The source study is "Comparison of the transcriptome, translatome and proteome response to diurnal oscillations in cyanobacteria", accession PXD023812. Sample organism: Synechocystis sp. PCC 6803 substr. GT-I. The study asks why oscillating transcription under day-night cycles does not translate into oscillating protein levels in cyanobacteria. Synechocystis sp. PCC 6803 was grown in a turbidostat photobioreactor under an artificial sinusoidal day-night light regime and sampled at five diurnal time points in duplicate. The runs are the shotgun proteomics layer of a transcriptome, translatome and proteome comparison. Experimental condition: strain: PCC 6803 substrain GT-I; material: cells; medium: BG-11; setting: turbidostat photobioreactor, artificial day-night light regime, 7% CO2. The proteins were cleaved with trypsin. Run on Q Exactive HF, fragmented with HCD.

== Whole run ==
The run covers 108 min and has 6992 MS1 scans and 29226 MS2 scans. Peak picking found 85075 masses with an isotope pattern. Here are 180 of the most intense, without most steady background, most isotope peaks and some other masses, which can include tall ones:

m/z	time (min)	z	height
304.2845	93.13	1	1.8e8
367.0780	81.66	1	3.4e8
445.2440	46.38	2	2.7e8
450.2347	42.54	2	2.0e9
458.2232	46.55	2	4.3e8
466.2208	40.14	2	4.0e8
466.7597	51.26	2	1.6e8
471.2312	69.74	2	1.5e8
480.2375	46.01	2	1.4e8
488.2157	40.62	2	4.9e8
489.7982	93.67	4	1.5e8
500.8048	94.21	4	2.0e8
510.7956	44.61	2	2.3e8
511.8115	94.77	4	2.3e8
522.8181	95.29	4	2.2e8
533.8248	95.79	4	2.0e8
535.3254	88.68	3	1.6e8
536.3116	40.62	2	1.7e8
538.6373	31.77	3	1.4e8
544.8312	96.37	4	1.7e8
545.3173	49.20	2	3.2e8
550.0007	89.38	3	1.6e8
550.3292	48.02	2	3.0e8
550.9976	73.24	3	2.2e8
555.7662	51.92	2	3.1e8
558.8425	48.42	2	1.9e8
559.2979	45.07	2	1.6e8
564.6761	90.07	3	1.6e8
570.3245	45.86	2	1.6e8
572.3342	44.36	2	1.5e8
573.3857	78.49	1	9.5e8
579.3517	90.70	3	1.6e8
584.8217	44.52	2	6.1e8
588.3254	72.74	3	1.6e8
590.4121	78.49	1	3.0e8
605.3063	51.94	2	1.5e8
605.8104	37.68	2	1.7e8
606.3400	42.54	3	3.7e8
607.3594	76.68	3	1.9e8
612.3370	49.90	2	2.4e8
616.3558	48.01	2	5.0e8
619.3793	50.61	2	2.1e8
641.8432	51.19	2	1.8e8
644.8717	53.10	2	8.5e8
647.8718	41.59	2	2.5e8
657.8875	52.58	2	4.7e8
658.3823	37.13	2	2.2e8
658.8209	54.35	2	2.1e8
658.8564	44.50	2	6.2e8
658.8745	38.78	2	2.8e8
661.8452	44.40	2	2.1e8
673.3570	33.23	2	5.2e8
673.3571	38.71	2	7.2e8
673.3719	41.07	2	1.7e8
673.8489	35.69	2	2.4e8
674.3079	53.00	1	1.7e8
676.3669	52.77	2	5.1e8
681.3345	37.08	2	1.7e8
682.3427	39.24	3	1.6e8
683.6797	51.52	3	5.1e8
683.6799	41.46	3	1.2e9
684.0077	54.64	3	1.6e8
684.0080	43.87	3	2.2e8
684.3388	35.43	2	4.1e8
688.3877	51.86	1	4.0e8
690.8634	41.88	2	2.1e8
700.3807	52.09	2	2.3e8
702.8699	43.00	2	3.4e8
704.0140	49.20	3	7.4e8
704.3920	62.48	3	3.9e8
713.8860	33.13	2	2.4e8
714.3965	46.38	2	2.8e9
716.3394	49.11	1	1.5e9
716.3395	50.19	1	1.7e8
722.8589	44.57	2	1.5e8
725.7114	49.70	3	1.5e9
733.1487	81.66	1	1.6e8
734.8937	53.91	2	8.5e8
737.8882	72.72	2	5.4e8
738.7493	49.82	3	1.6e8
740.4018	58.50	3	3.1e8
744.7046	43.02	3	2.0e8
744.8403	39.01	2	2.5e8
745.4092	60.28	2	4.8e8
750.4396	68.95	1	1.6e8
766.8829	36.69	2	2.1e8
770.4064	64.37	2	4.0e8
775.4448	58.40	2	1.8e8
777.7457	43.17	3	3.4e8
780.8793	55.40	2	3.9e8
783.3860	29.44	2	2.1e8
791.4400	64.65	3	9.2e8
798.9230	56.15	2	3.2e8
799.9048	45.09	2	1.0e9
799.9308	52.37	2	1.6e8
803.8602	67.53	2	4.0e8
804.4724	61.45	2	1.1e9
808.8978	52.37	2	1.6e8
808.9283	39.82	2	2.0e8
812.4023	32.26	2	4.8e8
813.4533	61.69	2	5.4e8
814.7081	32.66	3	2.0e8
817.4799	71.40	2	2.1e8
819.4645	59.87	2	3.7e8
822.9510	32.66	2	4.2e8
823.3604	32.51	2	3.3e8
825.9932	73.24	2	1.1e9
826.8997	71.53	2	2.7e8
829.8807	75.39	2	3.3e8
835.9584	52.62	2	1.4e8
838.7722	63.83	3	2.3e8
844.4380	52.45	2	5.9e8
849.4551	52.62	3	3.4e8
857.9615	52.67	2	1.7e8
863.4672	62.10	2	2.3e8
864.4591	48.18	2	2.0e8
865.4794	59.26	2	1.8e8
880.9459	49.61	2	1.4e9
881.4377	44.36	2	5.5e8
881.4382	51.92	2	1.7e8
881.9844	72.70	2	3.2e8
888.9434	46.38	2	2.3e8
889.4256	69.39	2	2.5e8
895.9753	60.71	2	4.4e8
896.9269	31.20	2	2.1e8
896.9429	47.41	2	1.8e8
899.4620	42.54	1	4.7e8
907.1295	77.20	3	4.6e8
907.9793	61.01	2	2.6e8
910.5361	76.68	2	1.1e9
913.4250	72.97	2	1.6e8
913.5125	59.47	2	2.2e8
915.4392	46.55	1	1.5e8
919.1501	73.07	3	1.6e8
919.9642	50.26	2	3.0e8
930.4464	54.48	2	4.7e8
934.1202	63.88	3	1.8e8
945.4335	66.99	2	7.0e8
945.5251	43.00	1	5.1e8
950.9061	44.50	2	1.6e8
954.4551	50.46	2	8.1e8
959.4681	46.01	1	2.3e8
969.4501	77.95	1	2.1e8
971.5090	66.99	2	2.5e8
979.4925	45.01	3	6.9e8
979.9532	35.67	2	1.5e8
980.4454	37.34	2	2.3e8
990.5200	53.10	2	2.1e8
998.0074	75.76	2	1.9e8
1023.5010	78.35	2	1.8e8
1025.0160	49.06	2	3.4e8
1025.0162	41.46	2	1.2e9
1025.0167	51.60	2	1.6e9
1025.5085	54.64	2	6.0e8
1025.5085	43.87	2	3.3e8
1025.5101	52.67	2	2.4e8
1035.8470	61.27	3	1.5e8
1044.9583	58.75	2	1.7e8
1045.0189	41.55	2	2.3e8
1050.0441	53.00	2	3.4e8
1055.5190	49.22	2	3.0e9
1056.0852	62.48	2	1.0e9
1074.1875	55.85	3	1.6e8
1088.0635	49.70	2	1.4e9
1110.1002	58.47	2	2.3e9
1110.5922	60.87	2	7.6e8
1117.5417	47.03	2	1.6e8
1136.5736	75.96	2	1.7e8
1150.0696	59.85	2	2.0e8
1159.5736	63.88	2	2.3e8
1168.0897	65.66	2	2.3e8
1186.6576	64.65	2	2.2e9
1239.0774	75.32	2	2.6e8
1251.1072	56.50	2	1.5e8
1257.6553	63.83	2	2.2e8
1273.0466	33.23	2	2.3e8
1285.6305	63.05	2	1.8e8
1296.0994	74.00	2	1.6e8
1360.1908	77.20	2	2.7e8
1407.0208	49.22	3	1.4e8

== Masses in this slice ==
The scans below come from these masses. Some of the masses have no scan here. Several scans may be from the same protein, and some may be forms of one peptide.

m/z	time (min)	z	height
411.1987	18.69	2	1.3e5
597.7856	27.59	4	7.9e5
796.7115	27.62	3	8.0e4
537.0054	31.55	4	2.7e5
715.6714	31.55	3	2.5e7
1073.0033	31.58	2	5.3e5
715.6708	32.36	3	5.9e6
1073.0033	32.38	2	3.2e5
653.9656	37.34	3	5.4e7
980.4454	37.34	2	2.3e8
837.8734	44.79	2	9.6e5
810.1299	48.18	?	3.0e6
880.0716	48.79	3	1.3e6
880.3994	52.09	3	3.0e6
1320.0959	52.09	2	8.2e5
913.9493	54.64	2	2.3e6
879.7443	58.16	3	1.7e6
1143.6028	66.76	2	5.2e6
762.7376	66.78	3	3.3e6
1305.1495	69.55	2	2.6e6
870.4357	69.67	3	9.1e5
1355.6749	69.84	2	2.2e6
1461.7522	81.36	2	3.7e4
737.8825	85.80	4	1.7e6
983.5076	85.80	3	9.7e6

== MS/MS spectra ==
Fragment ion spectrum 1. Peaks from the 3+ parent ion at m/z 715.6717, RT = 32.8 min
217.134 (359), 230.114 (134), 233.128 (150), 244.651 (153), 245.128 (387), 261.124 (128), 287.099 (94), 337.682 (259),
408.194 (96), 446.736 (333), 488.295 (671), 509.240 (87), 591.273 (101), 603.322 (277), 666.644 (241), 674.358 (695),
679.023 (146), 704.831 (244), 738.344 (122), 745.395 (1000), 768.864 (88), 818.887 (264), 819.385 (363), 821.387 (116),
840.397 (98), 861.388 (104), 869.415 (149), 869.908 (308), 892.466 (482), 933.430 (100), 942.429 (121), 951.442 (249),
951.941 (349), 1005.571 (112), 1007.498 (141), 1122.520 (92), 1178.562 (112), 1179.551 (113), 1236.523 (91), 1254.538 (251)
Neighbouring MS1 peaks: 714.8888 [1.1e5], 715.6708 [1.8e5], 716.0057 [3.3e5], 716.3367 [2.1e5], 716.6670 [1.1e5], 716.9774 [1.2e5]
Top hit: FPYTTQTQGNN(deam)FAADQRGK
Confidence in the match: 0.95
Alternative assignments: none
Matched peaks: 488.295 y4, 244.651 y4++, 603.322 y5 +D, 674.358 y6 +A, 337.682 y6++, 745.395 y7 +A, 892.466 y8 +F, 446.736 y8++, 1007.498 y9 +N(deam), 1178.562 y11 +GN, 818.887 y15++, 869.415 y16++ +T, 666.644 y18+++ +PY, 245.128 b2 +FP, 408.194 b3 +Y, 509.240 b4 +T, 738.344 b6 +TQ, 942.429 y17-NH3++, 821.387 b7-H2O, 1236.523 b11-NH3, 217.134 a2, 230.114 int TQ, 233.128 int PY-CO, 261.124 int PY, 287.099 int GNN(deam), 819.385 y15++ isotope

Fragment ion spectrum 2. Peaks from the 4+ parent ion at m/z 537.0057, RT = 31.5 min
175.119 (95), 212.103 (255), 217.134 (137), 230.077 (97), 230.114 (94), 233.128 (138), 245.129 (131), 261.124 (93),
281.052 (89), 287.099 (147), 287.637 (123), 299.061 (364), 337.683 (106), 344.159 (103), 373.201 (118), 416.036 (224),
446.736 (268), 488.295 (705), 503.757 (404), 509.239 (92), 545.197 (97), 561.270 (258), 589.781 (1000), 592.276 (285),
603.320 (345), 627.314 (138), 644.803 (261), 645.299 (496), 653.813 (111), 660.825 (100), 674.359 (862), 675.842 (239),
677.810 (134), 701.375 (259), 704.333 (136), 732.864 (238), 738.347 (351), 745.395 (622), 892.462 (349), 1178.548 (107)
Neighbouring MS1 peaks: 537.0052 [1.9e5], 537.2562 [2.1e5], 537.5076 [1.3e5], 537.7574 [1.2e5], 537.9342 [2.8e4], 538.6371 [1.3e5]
Same neutral mass as scan 1, in a different charge state. A modification may sit on another residue here, which would move the fragments between the two sites. Recurring here: that scan's y4, y5, y6, y6++, y7, y8, y8++ and y11.
Top hit: FPYTTQTQGN(deam)NFAADQRGK
Confidence in the match: 0.90
Alternative assignments: FPYTTQTQGNN(deam)FAADQRGK 0.05
Matched peaks (best match): 488.295 y4, 603.320 y5 +D, 674.359 y6 +A, 337.683 y6++, 745.395 y7 +A, 373.201 y7++, 892.462 y8 +F, 446.736 y8++, 503.757 y9++ +N, 561.270 y10++ +N(deam), 1178.548 y11 +G, 589.781 y11++, 653.813 y12++ +Q, 704.333 y13++ +T, 245.129 b2 +FP, 509.239 b4 +YT, 738.347 b6 +TQ, 644.803 y12-H2O++, 645.299 y12-NH3++, 592.276 b5-H2O, 217.134 a2, 212.103 int TQ-H2O, 230.077 int N(deam)N, 230.114 int TQ, 233.128 int PY-CO, 261.124 int PY, 287.099 int GN(deam)N

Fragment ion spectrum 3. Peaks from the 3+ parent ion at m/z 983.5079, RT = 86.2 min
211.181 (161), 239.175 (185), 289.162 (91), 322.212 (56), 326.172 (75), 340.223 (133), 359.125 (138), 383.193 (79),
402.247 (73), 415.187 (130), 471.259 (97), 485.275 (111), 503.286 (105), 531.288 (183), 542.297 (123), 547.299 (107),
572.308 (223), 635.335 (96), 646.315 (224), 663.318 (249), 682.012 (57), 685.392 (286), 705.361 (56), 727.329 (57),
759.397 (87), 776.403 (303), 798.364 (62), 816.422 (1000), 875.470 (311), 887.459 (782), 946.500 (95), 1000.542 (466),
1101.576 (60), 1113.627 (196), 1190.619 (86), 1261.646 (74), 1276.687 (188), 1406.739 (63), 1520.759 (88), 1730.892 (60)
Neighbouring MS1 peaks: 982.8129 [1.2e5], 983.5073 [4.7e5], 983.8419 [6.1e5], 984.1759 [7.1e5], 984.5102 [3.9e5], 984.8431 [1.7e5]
Top hit: (+26)-IVTYC(cam)LVAGGTGPLDEYLIAGIDEINR
Confidence in the match: 0.90
Alternative assignments: none
Matched peaks: 289.162 y2 +NR, 402.247 y3 +I, 531.288 y4 +E, 646.315 y5 +D, 759.397 y6 +I, 816.422 y7 +G, 887.459 y8 +A, 1000.542 y9 +I, 1113.627 y10 +L, 1276.687 y11 +Y, 1520.759 y13 +DE, 1730.892 y15 +PL, 239.175 b2 +(+26)-IV, 340.223 b3 +T, 503.286 b4 +Y, 663.318 b5 +C(cam), 776.403 b6 +L, 875.470 b7 +V, 946.500 b8 +A, 322.212 b3-H2O, 485.275 b4-H2O, 211.181 a2, 326.172 int PLD, 383.193 int GPLD

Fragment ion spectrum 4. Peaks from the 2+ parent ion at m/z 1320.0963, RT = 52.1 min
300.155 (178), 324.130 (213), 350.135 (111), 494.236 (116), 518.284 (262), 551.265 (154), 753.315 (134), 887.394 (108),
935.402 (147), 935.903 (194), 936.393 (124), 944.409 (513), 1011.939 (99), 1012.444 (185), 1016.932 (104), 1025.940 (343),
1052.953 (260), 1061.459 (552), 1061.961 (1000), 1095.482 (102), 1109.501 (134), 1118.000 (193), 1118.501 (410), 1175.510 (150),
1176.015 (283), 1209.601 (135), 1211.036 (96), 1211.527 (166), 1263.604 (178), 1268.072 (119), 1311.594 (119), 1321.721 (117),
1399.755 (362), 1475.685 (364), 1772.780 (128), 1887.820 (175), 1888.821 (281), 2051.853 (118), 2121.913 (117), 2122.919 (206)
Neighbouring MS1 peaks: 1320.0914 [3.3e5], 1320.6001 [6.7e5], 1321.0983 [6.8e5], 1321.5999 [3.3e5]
Top hit: AN(deam)HGLSGDARDEANSYLDYAIN(deam)ALS
Confidence in the match: 0.85
Alternative assignments: anything else 0.15
Matched peaks: 518.284 y5, 324.130 b3 +AN(deam)H, 494.236 b5 +GL, 753.315 b8 +SGD, 1095.482 b11 +ARD, 1772.780 b17, 1887.820 b18 +D, 944.409 b18++, 1025.940 b19++ +Y, 2121.913 b20 +A, 1061.459 b20++, 1118.000 b21++ +I, 1175.510 b22++ +N(deam), 1211.036 b23++ +A, 935.402 b18-H2O++, 935.903 b18-NH3++, 1016.932 b19-H2O++, 1052.953 b20-NH3++, 1311.594 precursor-NH3++, 300.155 int AIN(deam), 350.135 int DYA, 1061.961 b20++ isotope, 1118.501 b21++ isotope, 1176.015 b22++ isotope, 1888.821 b18 isotope, 2122.919 b20 isotope

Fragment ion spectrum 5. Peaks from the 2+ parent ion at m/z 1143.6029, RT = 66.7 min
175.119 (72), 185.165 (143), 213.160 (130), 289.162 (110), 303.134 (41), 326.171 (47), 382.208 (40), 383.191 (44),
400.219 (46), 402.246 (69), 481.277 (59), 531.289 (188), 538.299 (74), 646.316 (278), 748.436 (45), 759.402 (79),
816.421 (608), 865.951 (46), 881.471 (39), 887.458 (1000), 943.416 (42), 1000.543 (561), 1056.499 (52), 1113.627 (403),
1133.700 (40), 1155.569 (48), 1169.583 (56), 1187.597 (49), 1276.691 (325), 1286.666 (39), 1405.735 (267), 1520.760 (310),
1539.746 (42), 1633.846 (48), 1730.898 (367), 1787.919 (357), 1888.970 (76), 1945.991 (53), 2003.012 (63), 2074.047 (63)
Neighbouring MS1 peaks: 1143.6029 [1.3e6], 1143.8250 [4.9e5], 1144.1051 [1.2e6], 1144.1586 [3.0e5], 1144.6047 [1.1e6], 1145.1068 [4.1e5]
Relative to scan 3, the neutral mass is about 662.31 Da lighter. The peaks in common include that scan's y6, y7, y8, y9, y10, y11, y13 and y15. Shifted by that mass: that scan's b7 to 213.160 (b2 here).
Top hit: LVAGGTGPLDEYLIAGIDEINR
Confidence in the match: 0.99
Alternative assignments: none
Matched peaks: 175.119 y1 +R, 289.162 y2 +N, 402.246 y3 +I, 531.289 y4 +E, 646.316 y5 +D, 759.402 y6 +I, 816.421 y7 +G, 887.458 y8 +A, 1000.543 y9 +I, 1113.627 y10 +L, 1276.691 y11 +Y, 1405.735 y12 +E, 1520.760 y13 +D, 1633.846 y14 +L, 1730.898 y15 +P, 865.951 y15++, 1787.919 y16 +G, 1888.970 y17 +T, 1945.991 y18 +G, 2003.012 y19 +G, 2074.047 y20 +A, 213.160 b2 +LV, 881.471 b10, 1286.666 b13 +EYL, 481.277 b6-H2O, 538.299 b7-H2O, 748.436 b9-H2O, 1155.569 b12-H2O, 185.165 a2, 326.171 int PLD, 383.191 int GPLD

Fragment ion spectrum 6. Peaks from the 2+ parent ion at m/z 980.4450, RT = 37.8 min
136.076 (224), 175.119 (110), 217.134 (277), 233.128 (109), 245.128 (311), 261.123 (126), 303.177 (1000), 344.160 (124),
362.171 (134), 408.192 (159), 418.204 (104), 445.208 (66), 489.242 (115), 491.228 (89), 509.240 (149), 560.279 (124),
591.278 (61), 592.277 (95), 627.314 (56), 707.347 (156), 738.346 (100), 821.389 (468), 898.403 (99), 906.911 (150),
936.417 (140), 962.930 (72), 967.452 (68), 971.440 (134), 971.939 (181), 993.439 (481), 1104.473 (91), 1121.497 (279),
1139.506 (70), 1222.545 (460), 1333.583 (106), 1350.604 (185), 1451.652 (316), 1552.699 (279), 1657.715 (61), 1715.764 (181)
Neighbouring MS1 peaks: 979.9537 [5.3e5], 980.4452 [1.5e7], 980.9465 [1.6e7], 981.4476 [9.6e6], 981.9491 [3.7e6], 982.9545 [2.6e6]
Compared with scan 1, this peptide measures about 185.12 Da lighter. Recurring here: that scan's b2, b3, b4 and b6. Shifted by that mass: that scan's y4 to 303.177 (y2 here), y5 to 418.204 (y3 here), y6 to 489.242 (y4 here), y7 to 560.279 (y5 here), y8 to 707.347 (y6 here).
Top hit: FPYTTQTQGN(deam)NFAADQR
Confidence in the match: 0.98
Alternative assignments: none
Matched peaks: 175.119 y1 +R, 303.177 y2 +Q, 418.204 y3 +D, 489.242 y4 +A, 560.279 y5 +A, 707.347 y6 +F, 821.389 y7 +N, 936.417 y8 +N(deam), 993.439 y9 +G, 1121.497 y10 +Q, 1222.545 y11 +T, 1350.604 y12 +Q, 1451.652 y13 +T, 1552.699 y14 +T, 1715.764 y15 +Y, 906.911 y16++ +P, 245.128 b2 +FP, 408.192 b3 +Y, 509.240 b4 +T, 738.346 b6 +TQ, 967.452 b8 +TQ, 1139.506 b10 +GN(deam), 1657.715 b15, 1104.473 y10-NH3, 1333.583 y12-NH3, 898.403 y16-NH3++, 491.228 b4-H2O, 592.277 b5-H2O, 217.134 a2, 971.440 precursor-H2O++, 971.939 precursor-NH3++, 233.128 int PY-CO, 261.123 int PY, 344.160 int PYT-H2O, 362.171 int PYT, 591.278 int PYTTQ, 136.076 imm(Y)

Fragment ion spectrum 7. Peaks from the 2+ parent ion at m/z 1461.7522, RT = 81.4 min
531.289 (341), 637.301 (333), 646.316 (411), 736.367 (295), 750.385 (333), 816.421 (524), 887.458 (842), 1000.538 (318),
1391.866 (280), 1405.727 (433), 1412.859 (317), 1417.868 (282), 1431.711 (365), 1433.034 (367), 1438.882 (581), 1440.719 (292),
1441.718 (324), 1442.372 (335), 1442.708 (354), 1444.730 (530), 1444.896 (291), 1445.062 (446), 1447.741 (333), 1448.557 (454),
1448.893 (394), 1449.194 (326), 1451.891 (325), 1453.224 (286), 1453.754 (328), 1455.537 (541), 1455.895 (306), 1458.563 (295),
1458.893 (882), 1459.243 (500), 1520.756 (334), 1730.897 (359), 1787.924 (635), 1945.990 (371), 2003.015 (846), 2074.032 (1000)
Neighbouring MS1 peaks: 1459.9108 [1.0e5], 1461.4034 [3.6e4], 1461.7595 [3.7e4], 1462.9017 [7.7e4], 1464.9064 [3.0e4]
Relative to scan 3, this peptide measures about 26.01 Da lighter. Recurring here: scan 3's y4, y5, y7, y8, y9, y13 and y15. Shifted by that mass: scan 3's b5 to 637.301, b6 to 750.385.
Top hit: IVTYC(cam)LVAGGTGPLDEYLIAGIDEINR
Confidence in the match: 0.99
Alternative assignments: none
Matched peaks: 531.289 y4, 646.316 y5 +D, 816.421 y7 +GI, 887.458 y8 +A, 1000.538 y9 +I, 1405.727 y12 +EYL, 1520.756 y13 +D, 1730.897 y15 +PL, 1787.924 y16 +G, 1945.990 y18 +GT, 2003.015 y19 +G, 2074.032 y20 +A, 637.301 b5, 750.385 b6 +L, 1453.224 precursor-NH3++

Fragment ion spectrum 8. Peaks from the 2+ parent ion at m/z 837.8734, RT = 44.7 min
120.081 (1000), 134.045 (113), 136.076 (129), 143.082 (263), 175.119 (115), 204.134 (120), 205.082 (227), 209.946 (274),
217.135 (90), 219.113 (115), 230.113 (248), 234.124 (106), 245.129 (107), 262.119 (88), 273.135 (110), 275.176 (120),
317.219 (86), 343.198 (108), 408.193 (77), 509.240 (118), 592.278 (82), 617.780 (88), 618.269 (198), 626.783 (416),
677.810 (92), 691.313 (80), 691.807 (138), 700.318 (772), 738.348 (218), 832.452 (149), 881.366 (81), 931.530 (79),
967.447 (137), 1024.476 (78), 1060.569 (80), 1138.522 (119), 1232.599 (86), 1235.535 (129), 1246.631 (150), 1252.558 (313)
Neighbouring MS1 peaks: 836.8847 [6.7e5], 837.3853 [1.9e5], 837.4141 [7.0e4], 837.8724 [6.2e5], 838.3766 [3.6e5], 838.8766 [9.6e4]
Relative to scan 6, this peptide measures about 285.14 Da lighter. The peaks in common include scan 6's b2, b3, b4, b6 and b8.
Top hit: FPYTTQTQGNNFAAD
Confidence in the match: 0.98
Alternative assignments: none
Matched peaks: 134.045 y1 +D, 205.082 y2 +A, 245.129 b2 +FP, 408.193 b3 +Y, 509.240 b4 +T, 738.348 b6 +TQ, 967.447 b8 +TQ, 1024.476 b9 +G, 1138.522 b10 +N, 1252.558 b11 +N, 592.278 b5-H2O, 1235.535 b11-NH3, 217.135 a2, 143.082 int AA, 219.113 int FA, 230.113 int TQ, 234.124 int NF-CO, 262.119 int NF, 120.081 imm(F), 136.076 imm(Y)

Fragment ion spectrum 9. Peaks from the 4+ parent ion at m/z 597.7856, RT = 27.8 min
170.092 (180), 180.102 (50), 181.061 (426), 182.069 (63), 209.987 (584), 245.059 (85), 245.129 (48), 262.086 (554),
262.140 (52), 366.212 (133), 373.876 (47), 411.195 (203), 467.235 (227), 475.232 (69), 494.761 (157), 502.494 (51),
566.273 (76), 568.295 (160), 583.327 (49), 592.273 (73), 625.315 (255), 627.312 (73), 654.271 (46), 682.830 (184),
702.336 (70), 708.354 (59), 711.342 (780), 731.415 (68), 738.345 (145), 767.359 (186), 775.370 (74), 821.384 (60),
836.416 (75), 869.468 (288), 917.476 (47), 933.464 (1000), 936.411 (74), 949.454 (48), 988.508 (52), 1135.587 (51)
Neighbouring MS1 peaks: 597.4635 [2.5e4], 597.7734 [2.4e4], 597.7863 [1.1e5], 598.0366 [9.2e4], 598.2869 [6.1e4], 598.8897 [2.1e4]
Compared with scan 2, the neutral mass is about 243.12 Da heavier. The peaks in common include scan 2's b2 and b6. Shifted by that mass, divided by the ion's charge: that scan's y4 to 731.415 (y6 here), y6 to 917.476 (y8 here), y7 to 988.508 (y9 here), y7++ to 494.761 (y9++ here), y8 to 1135.587 (y10 here).
Top hit: FPYTTQTQGN(deam)NFAADQRGKDK
Confidence in the match: 0.90
Alternative assignments: FPYTTQTQGNN(deam)FAADQRGKDK 0.05
Matched peaks (best match): 262.140 y2 +DK, 731.415 y6, 366.212 y6++, 917.476 y8 +AD, 988.508 y9 +A, 494.761 y9++, 1135.587 y10 +F, 568.295 y10++, 625.315 y11++ +N, 682.830 y12++ +N(deam), 711.342 y13++ +G, 775.370 y14++ +Q, 245.129 b2 +FP, 738.345 b6, 702.336 y13-H2O++, 592.273 b5-H2O, 821.384 b7-H2O

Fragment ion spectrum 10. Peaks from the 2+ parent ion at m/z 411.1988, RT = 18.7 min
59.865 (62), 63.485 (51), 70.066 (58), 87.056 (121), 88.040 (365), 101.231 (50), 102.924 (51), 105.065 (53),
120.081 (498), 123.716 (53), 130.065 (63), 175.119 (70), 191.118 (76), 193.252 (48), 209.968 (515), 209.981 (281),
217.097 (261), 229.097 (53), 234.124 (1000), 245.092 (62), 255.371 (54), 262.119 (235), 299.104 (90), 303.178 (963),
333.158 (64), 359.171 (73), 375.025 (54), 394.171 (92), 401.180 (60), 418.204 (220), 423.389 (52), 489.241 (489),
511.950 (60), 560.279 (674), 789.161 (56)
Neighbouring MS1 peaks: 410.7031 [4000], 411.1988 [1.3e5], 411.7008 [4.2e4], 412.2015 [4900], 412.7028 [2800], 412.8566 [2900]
Against scan 6, the neutral mass is about 1138.49 Da lighter. Recurring here: scan 6's y1, y2, y3, y4 and y5.
Top hit: NFAADQR
Confidence in the match: 0.98
Alternative assignments: none
Matched peaks: 175.119 y1 +R, 303.178 y2 +Q, 418.204 y3 +D, 489.241 y4 +A, 560.279 y5 +A, 262.119 b2 +NF, 333.158 b3 +A, 401.180 y3-NH3, 245.092 b2-NH3, 87.056 a1, 234.124 a2, 88.040 imm(D), 120.081 imm(F)

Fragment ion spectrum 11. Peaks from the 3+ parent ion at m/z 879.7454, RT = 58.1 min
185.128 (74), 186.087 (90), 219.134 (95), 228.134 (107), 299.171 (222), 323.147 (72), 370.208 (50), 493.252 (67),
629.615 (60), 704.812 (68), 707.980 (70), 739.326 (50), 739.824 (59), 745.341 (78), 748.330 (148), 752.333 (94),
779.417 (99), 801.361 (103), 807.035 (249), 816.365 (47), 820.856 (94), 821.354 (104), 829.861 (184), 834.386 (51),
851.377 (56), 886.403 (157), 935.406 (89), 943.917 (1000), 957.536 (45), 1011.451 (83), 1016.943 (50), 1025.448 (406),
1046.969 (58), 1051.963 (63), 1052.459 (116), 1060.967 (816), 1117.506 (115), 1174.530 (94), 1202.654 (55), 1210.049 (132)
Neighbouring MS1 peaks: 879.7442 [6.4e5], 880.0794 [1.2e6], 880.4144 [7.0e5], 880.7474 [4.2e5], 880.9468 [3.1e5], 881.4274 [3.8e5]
Top hit: ANHGLSGDARDEANSYLDYAINALS
Confidence in the match: 0.99
Alternative assignments: none
Matched peaks: 219.134 y2 +LS, 186.087 b2 +AN, 323.147 b3 +H, 493.252 b5 +GL, 752.333 b8 +SGD, 704.812 b14++, 748.330 b15++ +S, 829.861 b16++ +Y, 886.403 b17++ +L, 943.917 b18++ +D, 1025.448 b19++ +Y, 1060.967 b20++ +A, 1117.506 b21++ +I, 1174.530 b22++ +N, 1210.049 b23++ +A, 739.326 b15-H2O++, 820.856 b16-H2O++, 821.354 b16-NH3++, 935.406 b18-NH3++, 1016.943 b19-NH3++, 1051.963 b20-H2O++, 1052.459 b20-NH3++, 185.128 int AI, 228.134 int IN, 299.171 int AIN, 370.208 int AINA, 739.824 b15-H2O++ isotope

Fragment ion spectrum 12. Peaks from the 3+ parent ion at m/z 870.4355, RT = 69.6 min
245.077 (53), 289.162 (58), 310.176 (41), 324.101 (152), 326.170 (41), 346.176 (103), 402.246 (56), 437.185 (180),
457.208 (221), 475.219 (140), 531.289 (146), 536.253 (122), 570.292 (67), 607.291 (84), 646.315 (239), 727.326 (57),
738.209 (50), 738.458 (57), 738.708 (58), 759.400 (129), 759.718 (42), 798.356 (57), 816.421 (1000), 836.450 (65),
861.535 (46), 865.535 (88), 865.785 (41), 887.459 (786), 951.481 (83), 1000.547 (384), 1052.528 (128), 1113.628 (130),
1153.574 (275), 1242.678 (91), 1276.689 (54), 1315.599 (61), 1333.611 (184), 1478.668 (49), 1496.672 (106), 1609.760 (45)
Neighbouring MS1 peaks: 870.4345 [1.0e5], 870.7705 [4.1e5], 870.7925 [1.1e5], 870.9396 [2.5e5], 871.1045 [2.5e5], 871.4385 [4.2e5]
Compared with scan 7, this peptide measures about 313.21 Da lighter. Recurring here: that scan's y4, y5, y7, y8 and y9. Moved by the same mass: that scan's b5 to 324.101 (b2 here), b6 to 437.185 (b3 here).
Top hit: YC(cam)LVAGGTGPLDEYLIAGIDEINR
Confidence in the match: 0.99
Alternative assignments: none
Matched peaks: 289.162 y2 +NR, 402.246 y3 +I, 531.289 y4 +E, 646.315 y5 +D, 759.400 y6 +I, 816.421 y7 +G, 887.459 y8 +A, 1000.547 y9 +I, 1113.628 y10 +L, 1276.689 y11 +Y, 324.101 b2 +YC(cam), 437.185 b3 +L, 536.253 b4 +V, 607.291 b5 +A, 1333.611 b13, 1496.672 b14 +Y, 1609.760 b15 +L, 1315.599 b13-H2O, 1478.668 b14-H2O, 245.077 int DE, 326.170 int PLD

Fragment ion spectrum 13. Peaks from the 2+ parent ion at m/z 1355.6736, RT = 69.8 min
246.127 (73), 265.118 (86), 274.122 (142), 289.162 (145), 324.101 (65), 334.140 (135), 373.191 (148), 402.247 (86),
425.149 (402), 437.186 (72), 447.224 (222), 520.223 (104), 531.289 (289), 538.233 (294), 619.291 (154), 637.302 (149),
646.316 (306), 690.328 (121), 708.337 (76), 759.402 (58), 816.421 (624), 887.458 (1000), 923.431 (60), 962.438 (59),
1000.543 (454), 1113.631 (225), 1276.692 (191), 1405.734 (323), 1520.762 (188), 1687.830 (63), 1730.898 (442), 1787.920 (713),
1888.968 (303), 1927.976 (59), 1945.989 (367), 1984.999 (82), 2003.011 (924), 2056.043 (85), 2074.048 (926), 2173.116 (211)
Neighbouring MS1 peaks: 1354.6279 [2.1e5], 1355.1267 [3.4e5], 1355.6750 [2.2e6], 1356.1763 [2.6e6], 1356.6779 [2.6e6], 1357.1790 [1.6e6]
Relative to scan 12, this peptide measures about 101.05 Da heavier. The peaks in common include scan 12's y4, y5, y6, y7, y8, y9, y10 and y11. Shifted by that mass: scan 12's b2 to 425.149 (b3 here), b3 to 538.233 (b4 here), b4 to 637.302 (b5 here), b5 to 708.337 (b6 here).
Top hit: TYC(cam)LVAGGTGPLDEYLIAGIDEINR
Confidence in the match: 0.99
Alternative assignments: none
Matched peaks: 289.162 y2 +NR, 402.247 y3 +I, 531.289 y4 +E, 646.316 y5 +D, 759.402 y6 +I, 816.421 y7 +G, 887.458 y8 +A, 1000.543 y9 +I, 1113.631 y10 +L, 1276.692 y11 +Y, 1405.734 y12 +E, 1520.762 y13 +D, 1730.898 y15 +PL, 1787.920 y16 +G, 1888.968 y17 +T, 1945.989 y18 +G, 2003.011 y19 +G, 2074.048 y20 +A, 2173.116 y21 +V, 265.118 b2 +TY, 425.149 b3 +C(cam), 538.233 b4 +L, 637.302 b5 +V, 708.337 b6 +A, 923.431 b9 +GGT, 1927.976 y18-H2O, 1984.999 y19-H2O, 2056.043 y20-H2O, 520.223 b4-H2O, 619.291 b5-H2O, 690.328 b6-H2O, 962.438 b10-H2O, 246.127 int C(cam)L-CO, 274.122 int C(cam)L, 324.101 int YC(cam), 373.191 int C(cam)LV, 437.186 int YC(cam)L

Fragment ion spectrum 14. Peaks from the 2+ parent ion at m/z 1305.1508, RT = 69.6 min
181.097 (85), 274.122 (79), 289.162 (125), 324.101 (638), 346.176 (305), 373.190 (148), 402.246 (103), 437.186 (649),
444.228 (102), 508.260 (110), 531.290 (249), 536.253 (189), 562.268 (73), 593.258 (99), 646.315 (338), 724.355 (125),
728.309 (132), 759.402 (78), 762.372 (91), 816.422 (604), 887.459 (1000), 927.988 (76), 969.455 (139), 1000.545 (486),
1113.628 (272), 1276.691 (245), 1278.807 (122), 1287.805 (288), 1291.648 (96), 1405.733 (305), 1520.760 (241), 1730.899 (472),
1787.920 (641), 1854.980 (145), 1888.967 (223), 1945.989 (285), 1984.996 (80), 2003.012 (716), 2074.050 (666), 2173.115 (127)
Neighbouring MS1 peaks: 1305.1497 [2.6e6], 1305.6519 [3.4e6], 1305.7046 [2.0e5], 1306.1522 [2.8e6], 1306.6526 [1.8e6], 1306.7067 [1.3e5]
The same neutral mass as scan 12, at another charge and at about the same time. The peaks in common include scan 12's y4, y5, y6, y7, y8, y9, y10 and y11.
Top hit: YC(cam)LVAGGTGPLDEYLIAGIDEINR
Confidence in the match: 0.99
Alternative assignments: none
Matched peaks: 289.162 y2 +NR, 402.246 y3 +I, 531.290 y4 +E, 646.315 y5 +D, 759.402 y6 +I, 816.422 y7 +G, 887.459 y8 +A, 1000.545 y9 +I, 1113.628 y10 +L, 1276.691 y11 +Y, 1405.733 y12 +E, 1520.760 y13 +D, 1730.899 y15 +PL, 1787.920 y16 +G, 1888.967 y17 +T, 1945.989 y18 +G, 2003.012 y19 +G, 2074.050 y20 +A, 2173.115 y21 +V, 324.101 b2 +YC(cam), 437.186 b3 +L, 536.253 b4 +V, 1984.996 y19-H2O, 508.260 a4, 274.122 int C(cam)L, 373.190 int C(cam)LV, 444.228 int C(cam)LVA

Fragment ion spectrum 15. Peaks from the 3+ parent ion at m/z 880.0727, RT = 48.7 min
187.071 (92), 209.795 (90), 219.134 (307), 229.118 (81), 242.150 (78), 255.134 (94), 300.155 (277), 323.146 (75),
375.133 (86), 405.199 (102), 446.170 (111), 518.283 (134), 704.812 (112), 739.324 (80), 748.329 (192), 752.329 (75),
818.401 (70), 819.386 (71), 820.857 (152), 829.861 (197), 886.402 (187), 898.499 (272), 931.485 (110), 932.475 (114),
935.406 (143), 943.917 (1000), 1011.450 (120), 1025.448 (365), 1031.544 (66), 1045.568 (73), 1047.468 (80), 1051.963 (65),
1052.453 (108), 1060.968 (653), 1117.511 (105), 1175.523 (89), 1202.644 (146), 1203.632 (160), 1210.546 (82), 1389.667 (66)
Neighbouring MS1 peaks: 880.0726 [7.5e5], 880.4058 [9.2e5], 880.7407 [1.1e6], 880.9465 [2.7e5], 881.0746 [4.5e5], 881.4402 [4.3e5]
Relative to scan 4, the neutral mass is about 0.98 Da lighter. Recurring here: scan 4's y5. Shifted by that mass, divided by the ion's charge: scan 4's b3 to 323.146, b8 to 752.329, b18++ to 943.917, b19++ to 1025.448, b20++ to 1060.968.
Top hit: ANHGLSGDARDEANSYLDYAIN(deam)ALS
Confidence in the match: 0.85
Alternative assignments: anything else 0.15
Matched peaks: 219.134 y2 +LS, 405.199 y4 +N(deam)A, 518.283 y5 +I, 323.146 b3 +ANH, 752.329 b8, 704.812 b14++, 748.329 b15++ +S, 829.861 b16++ +Y, 886.402 b17++ +L, 943.917 b18++ +D, 1025.448 b19++ +Y, 1060.968 b20++ +A, 1117.511 b21++ +I, 1210.546 b23++ +N(deam)A, 739.324 b15-H2O++, 820.857 b16-H2O++, 935.406 b18-NH3++, 1051.963 b20-H2O++, 1052.453 b20-NH3++, 187.071 int DA, 229.118 int LD, 300.155 int AIN(deam)

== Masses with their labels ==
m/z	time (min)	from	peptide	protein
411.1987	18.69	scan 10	NFAADQR	cpcA
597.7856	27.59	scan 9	FPYTTQTQGN(deam)NFAADQRGKDK (site uncertain)	cpcA
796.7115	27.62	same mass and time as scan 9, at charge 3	FPYTTQTQGN(deam)NFAADQRGKDK (site uncertain)	cpcA
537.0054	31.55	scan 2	FPYTTQTQGN(deam)NFAADQRGK (site uncertain)	cpcA
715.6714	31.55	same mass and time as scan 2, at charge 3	FPYTTQTQGN(deam)NFAADQRGK (site uncertain)	cpcA
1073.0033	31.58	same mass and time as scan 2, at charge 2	FPYTTQTQGN(deam)NFAADQRGK (site uncertain)	cpcA
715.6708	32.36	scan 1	FPYTTQTQGNN(deam)FAADQRGK	cpcA
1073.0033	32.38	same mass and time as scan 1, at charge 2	FPYTTQTQGNN(deam)FAADQRGK	cpcA
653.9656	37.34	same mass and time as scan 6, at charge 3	FPYTTQTQGN(deam)NFAADQR	cpcA
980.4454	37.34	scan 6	FPYTTQTQGN(deam)NFAADQR	cpcA
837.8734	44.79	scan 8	FPYTTQTQGNNFAAD	cpcA
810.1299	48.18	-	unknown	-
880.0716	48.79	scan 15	ANHGLSGDARDEANSYLDYAIN(deam)ALS	cpcA
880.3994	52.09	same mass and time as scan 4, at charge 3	AN(deam)HGLSGDARDEANSYLDYAIN(deam)ALS	cpcA
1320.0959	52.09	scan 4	AN(deam)HGLSGDARDEANSYLDYAIN(deam)ALS	cpcA
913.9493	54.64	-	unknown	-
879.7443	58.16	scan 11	ANHGLSGDARDEANSYLDYAINALS	cpcA
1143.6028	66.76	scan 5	LVAGGTGPLDEYLIAGIDEINR	cpcA
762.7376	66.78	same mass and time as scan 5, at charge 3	LVAGGTGPLDEYLIAGIDEINR	cpcA
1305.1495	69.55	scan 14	YC(cam)LVAGGTGPLDEYLIAGIDEINR	cpcA
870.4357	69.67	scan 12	YC(cam)LVAGGTGPLDEYLIAGIDEINR	cpcA
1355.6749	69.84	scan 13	TYC(cam)LVAGGTGPLDEYLIAGIDEINR	cpcA
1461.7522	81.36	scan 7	IVTYC(cam)LVAGGTGPLDEYLIAGIDEINR	cpcA
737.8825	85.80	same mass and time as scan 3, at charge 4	(+26)-IVTYC(cam)LVAGGTGPLDEYLIAGIDEINR	cpcA
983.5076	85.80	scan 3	(+26)-IVTYC(cam)LVAGGTGPLDEYLIAGIDEINR	cpcA

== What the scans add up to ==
- Scans 1, 2, 3, 4, 5, 6, 7, 8, 9, 10, 11, 12, 13, 14 and 15: 10 peptides of C-phycocyanin alpha subunit (cpcA, Q54715). These scans cover residues 63-83, 94-120 and 138-162 of its 162 residues.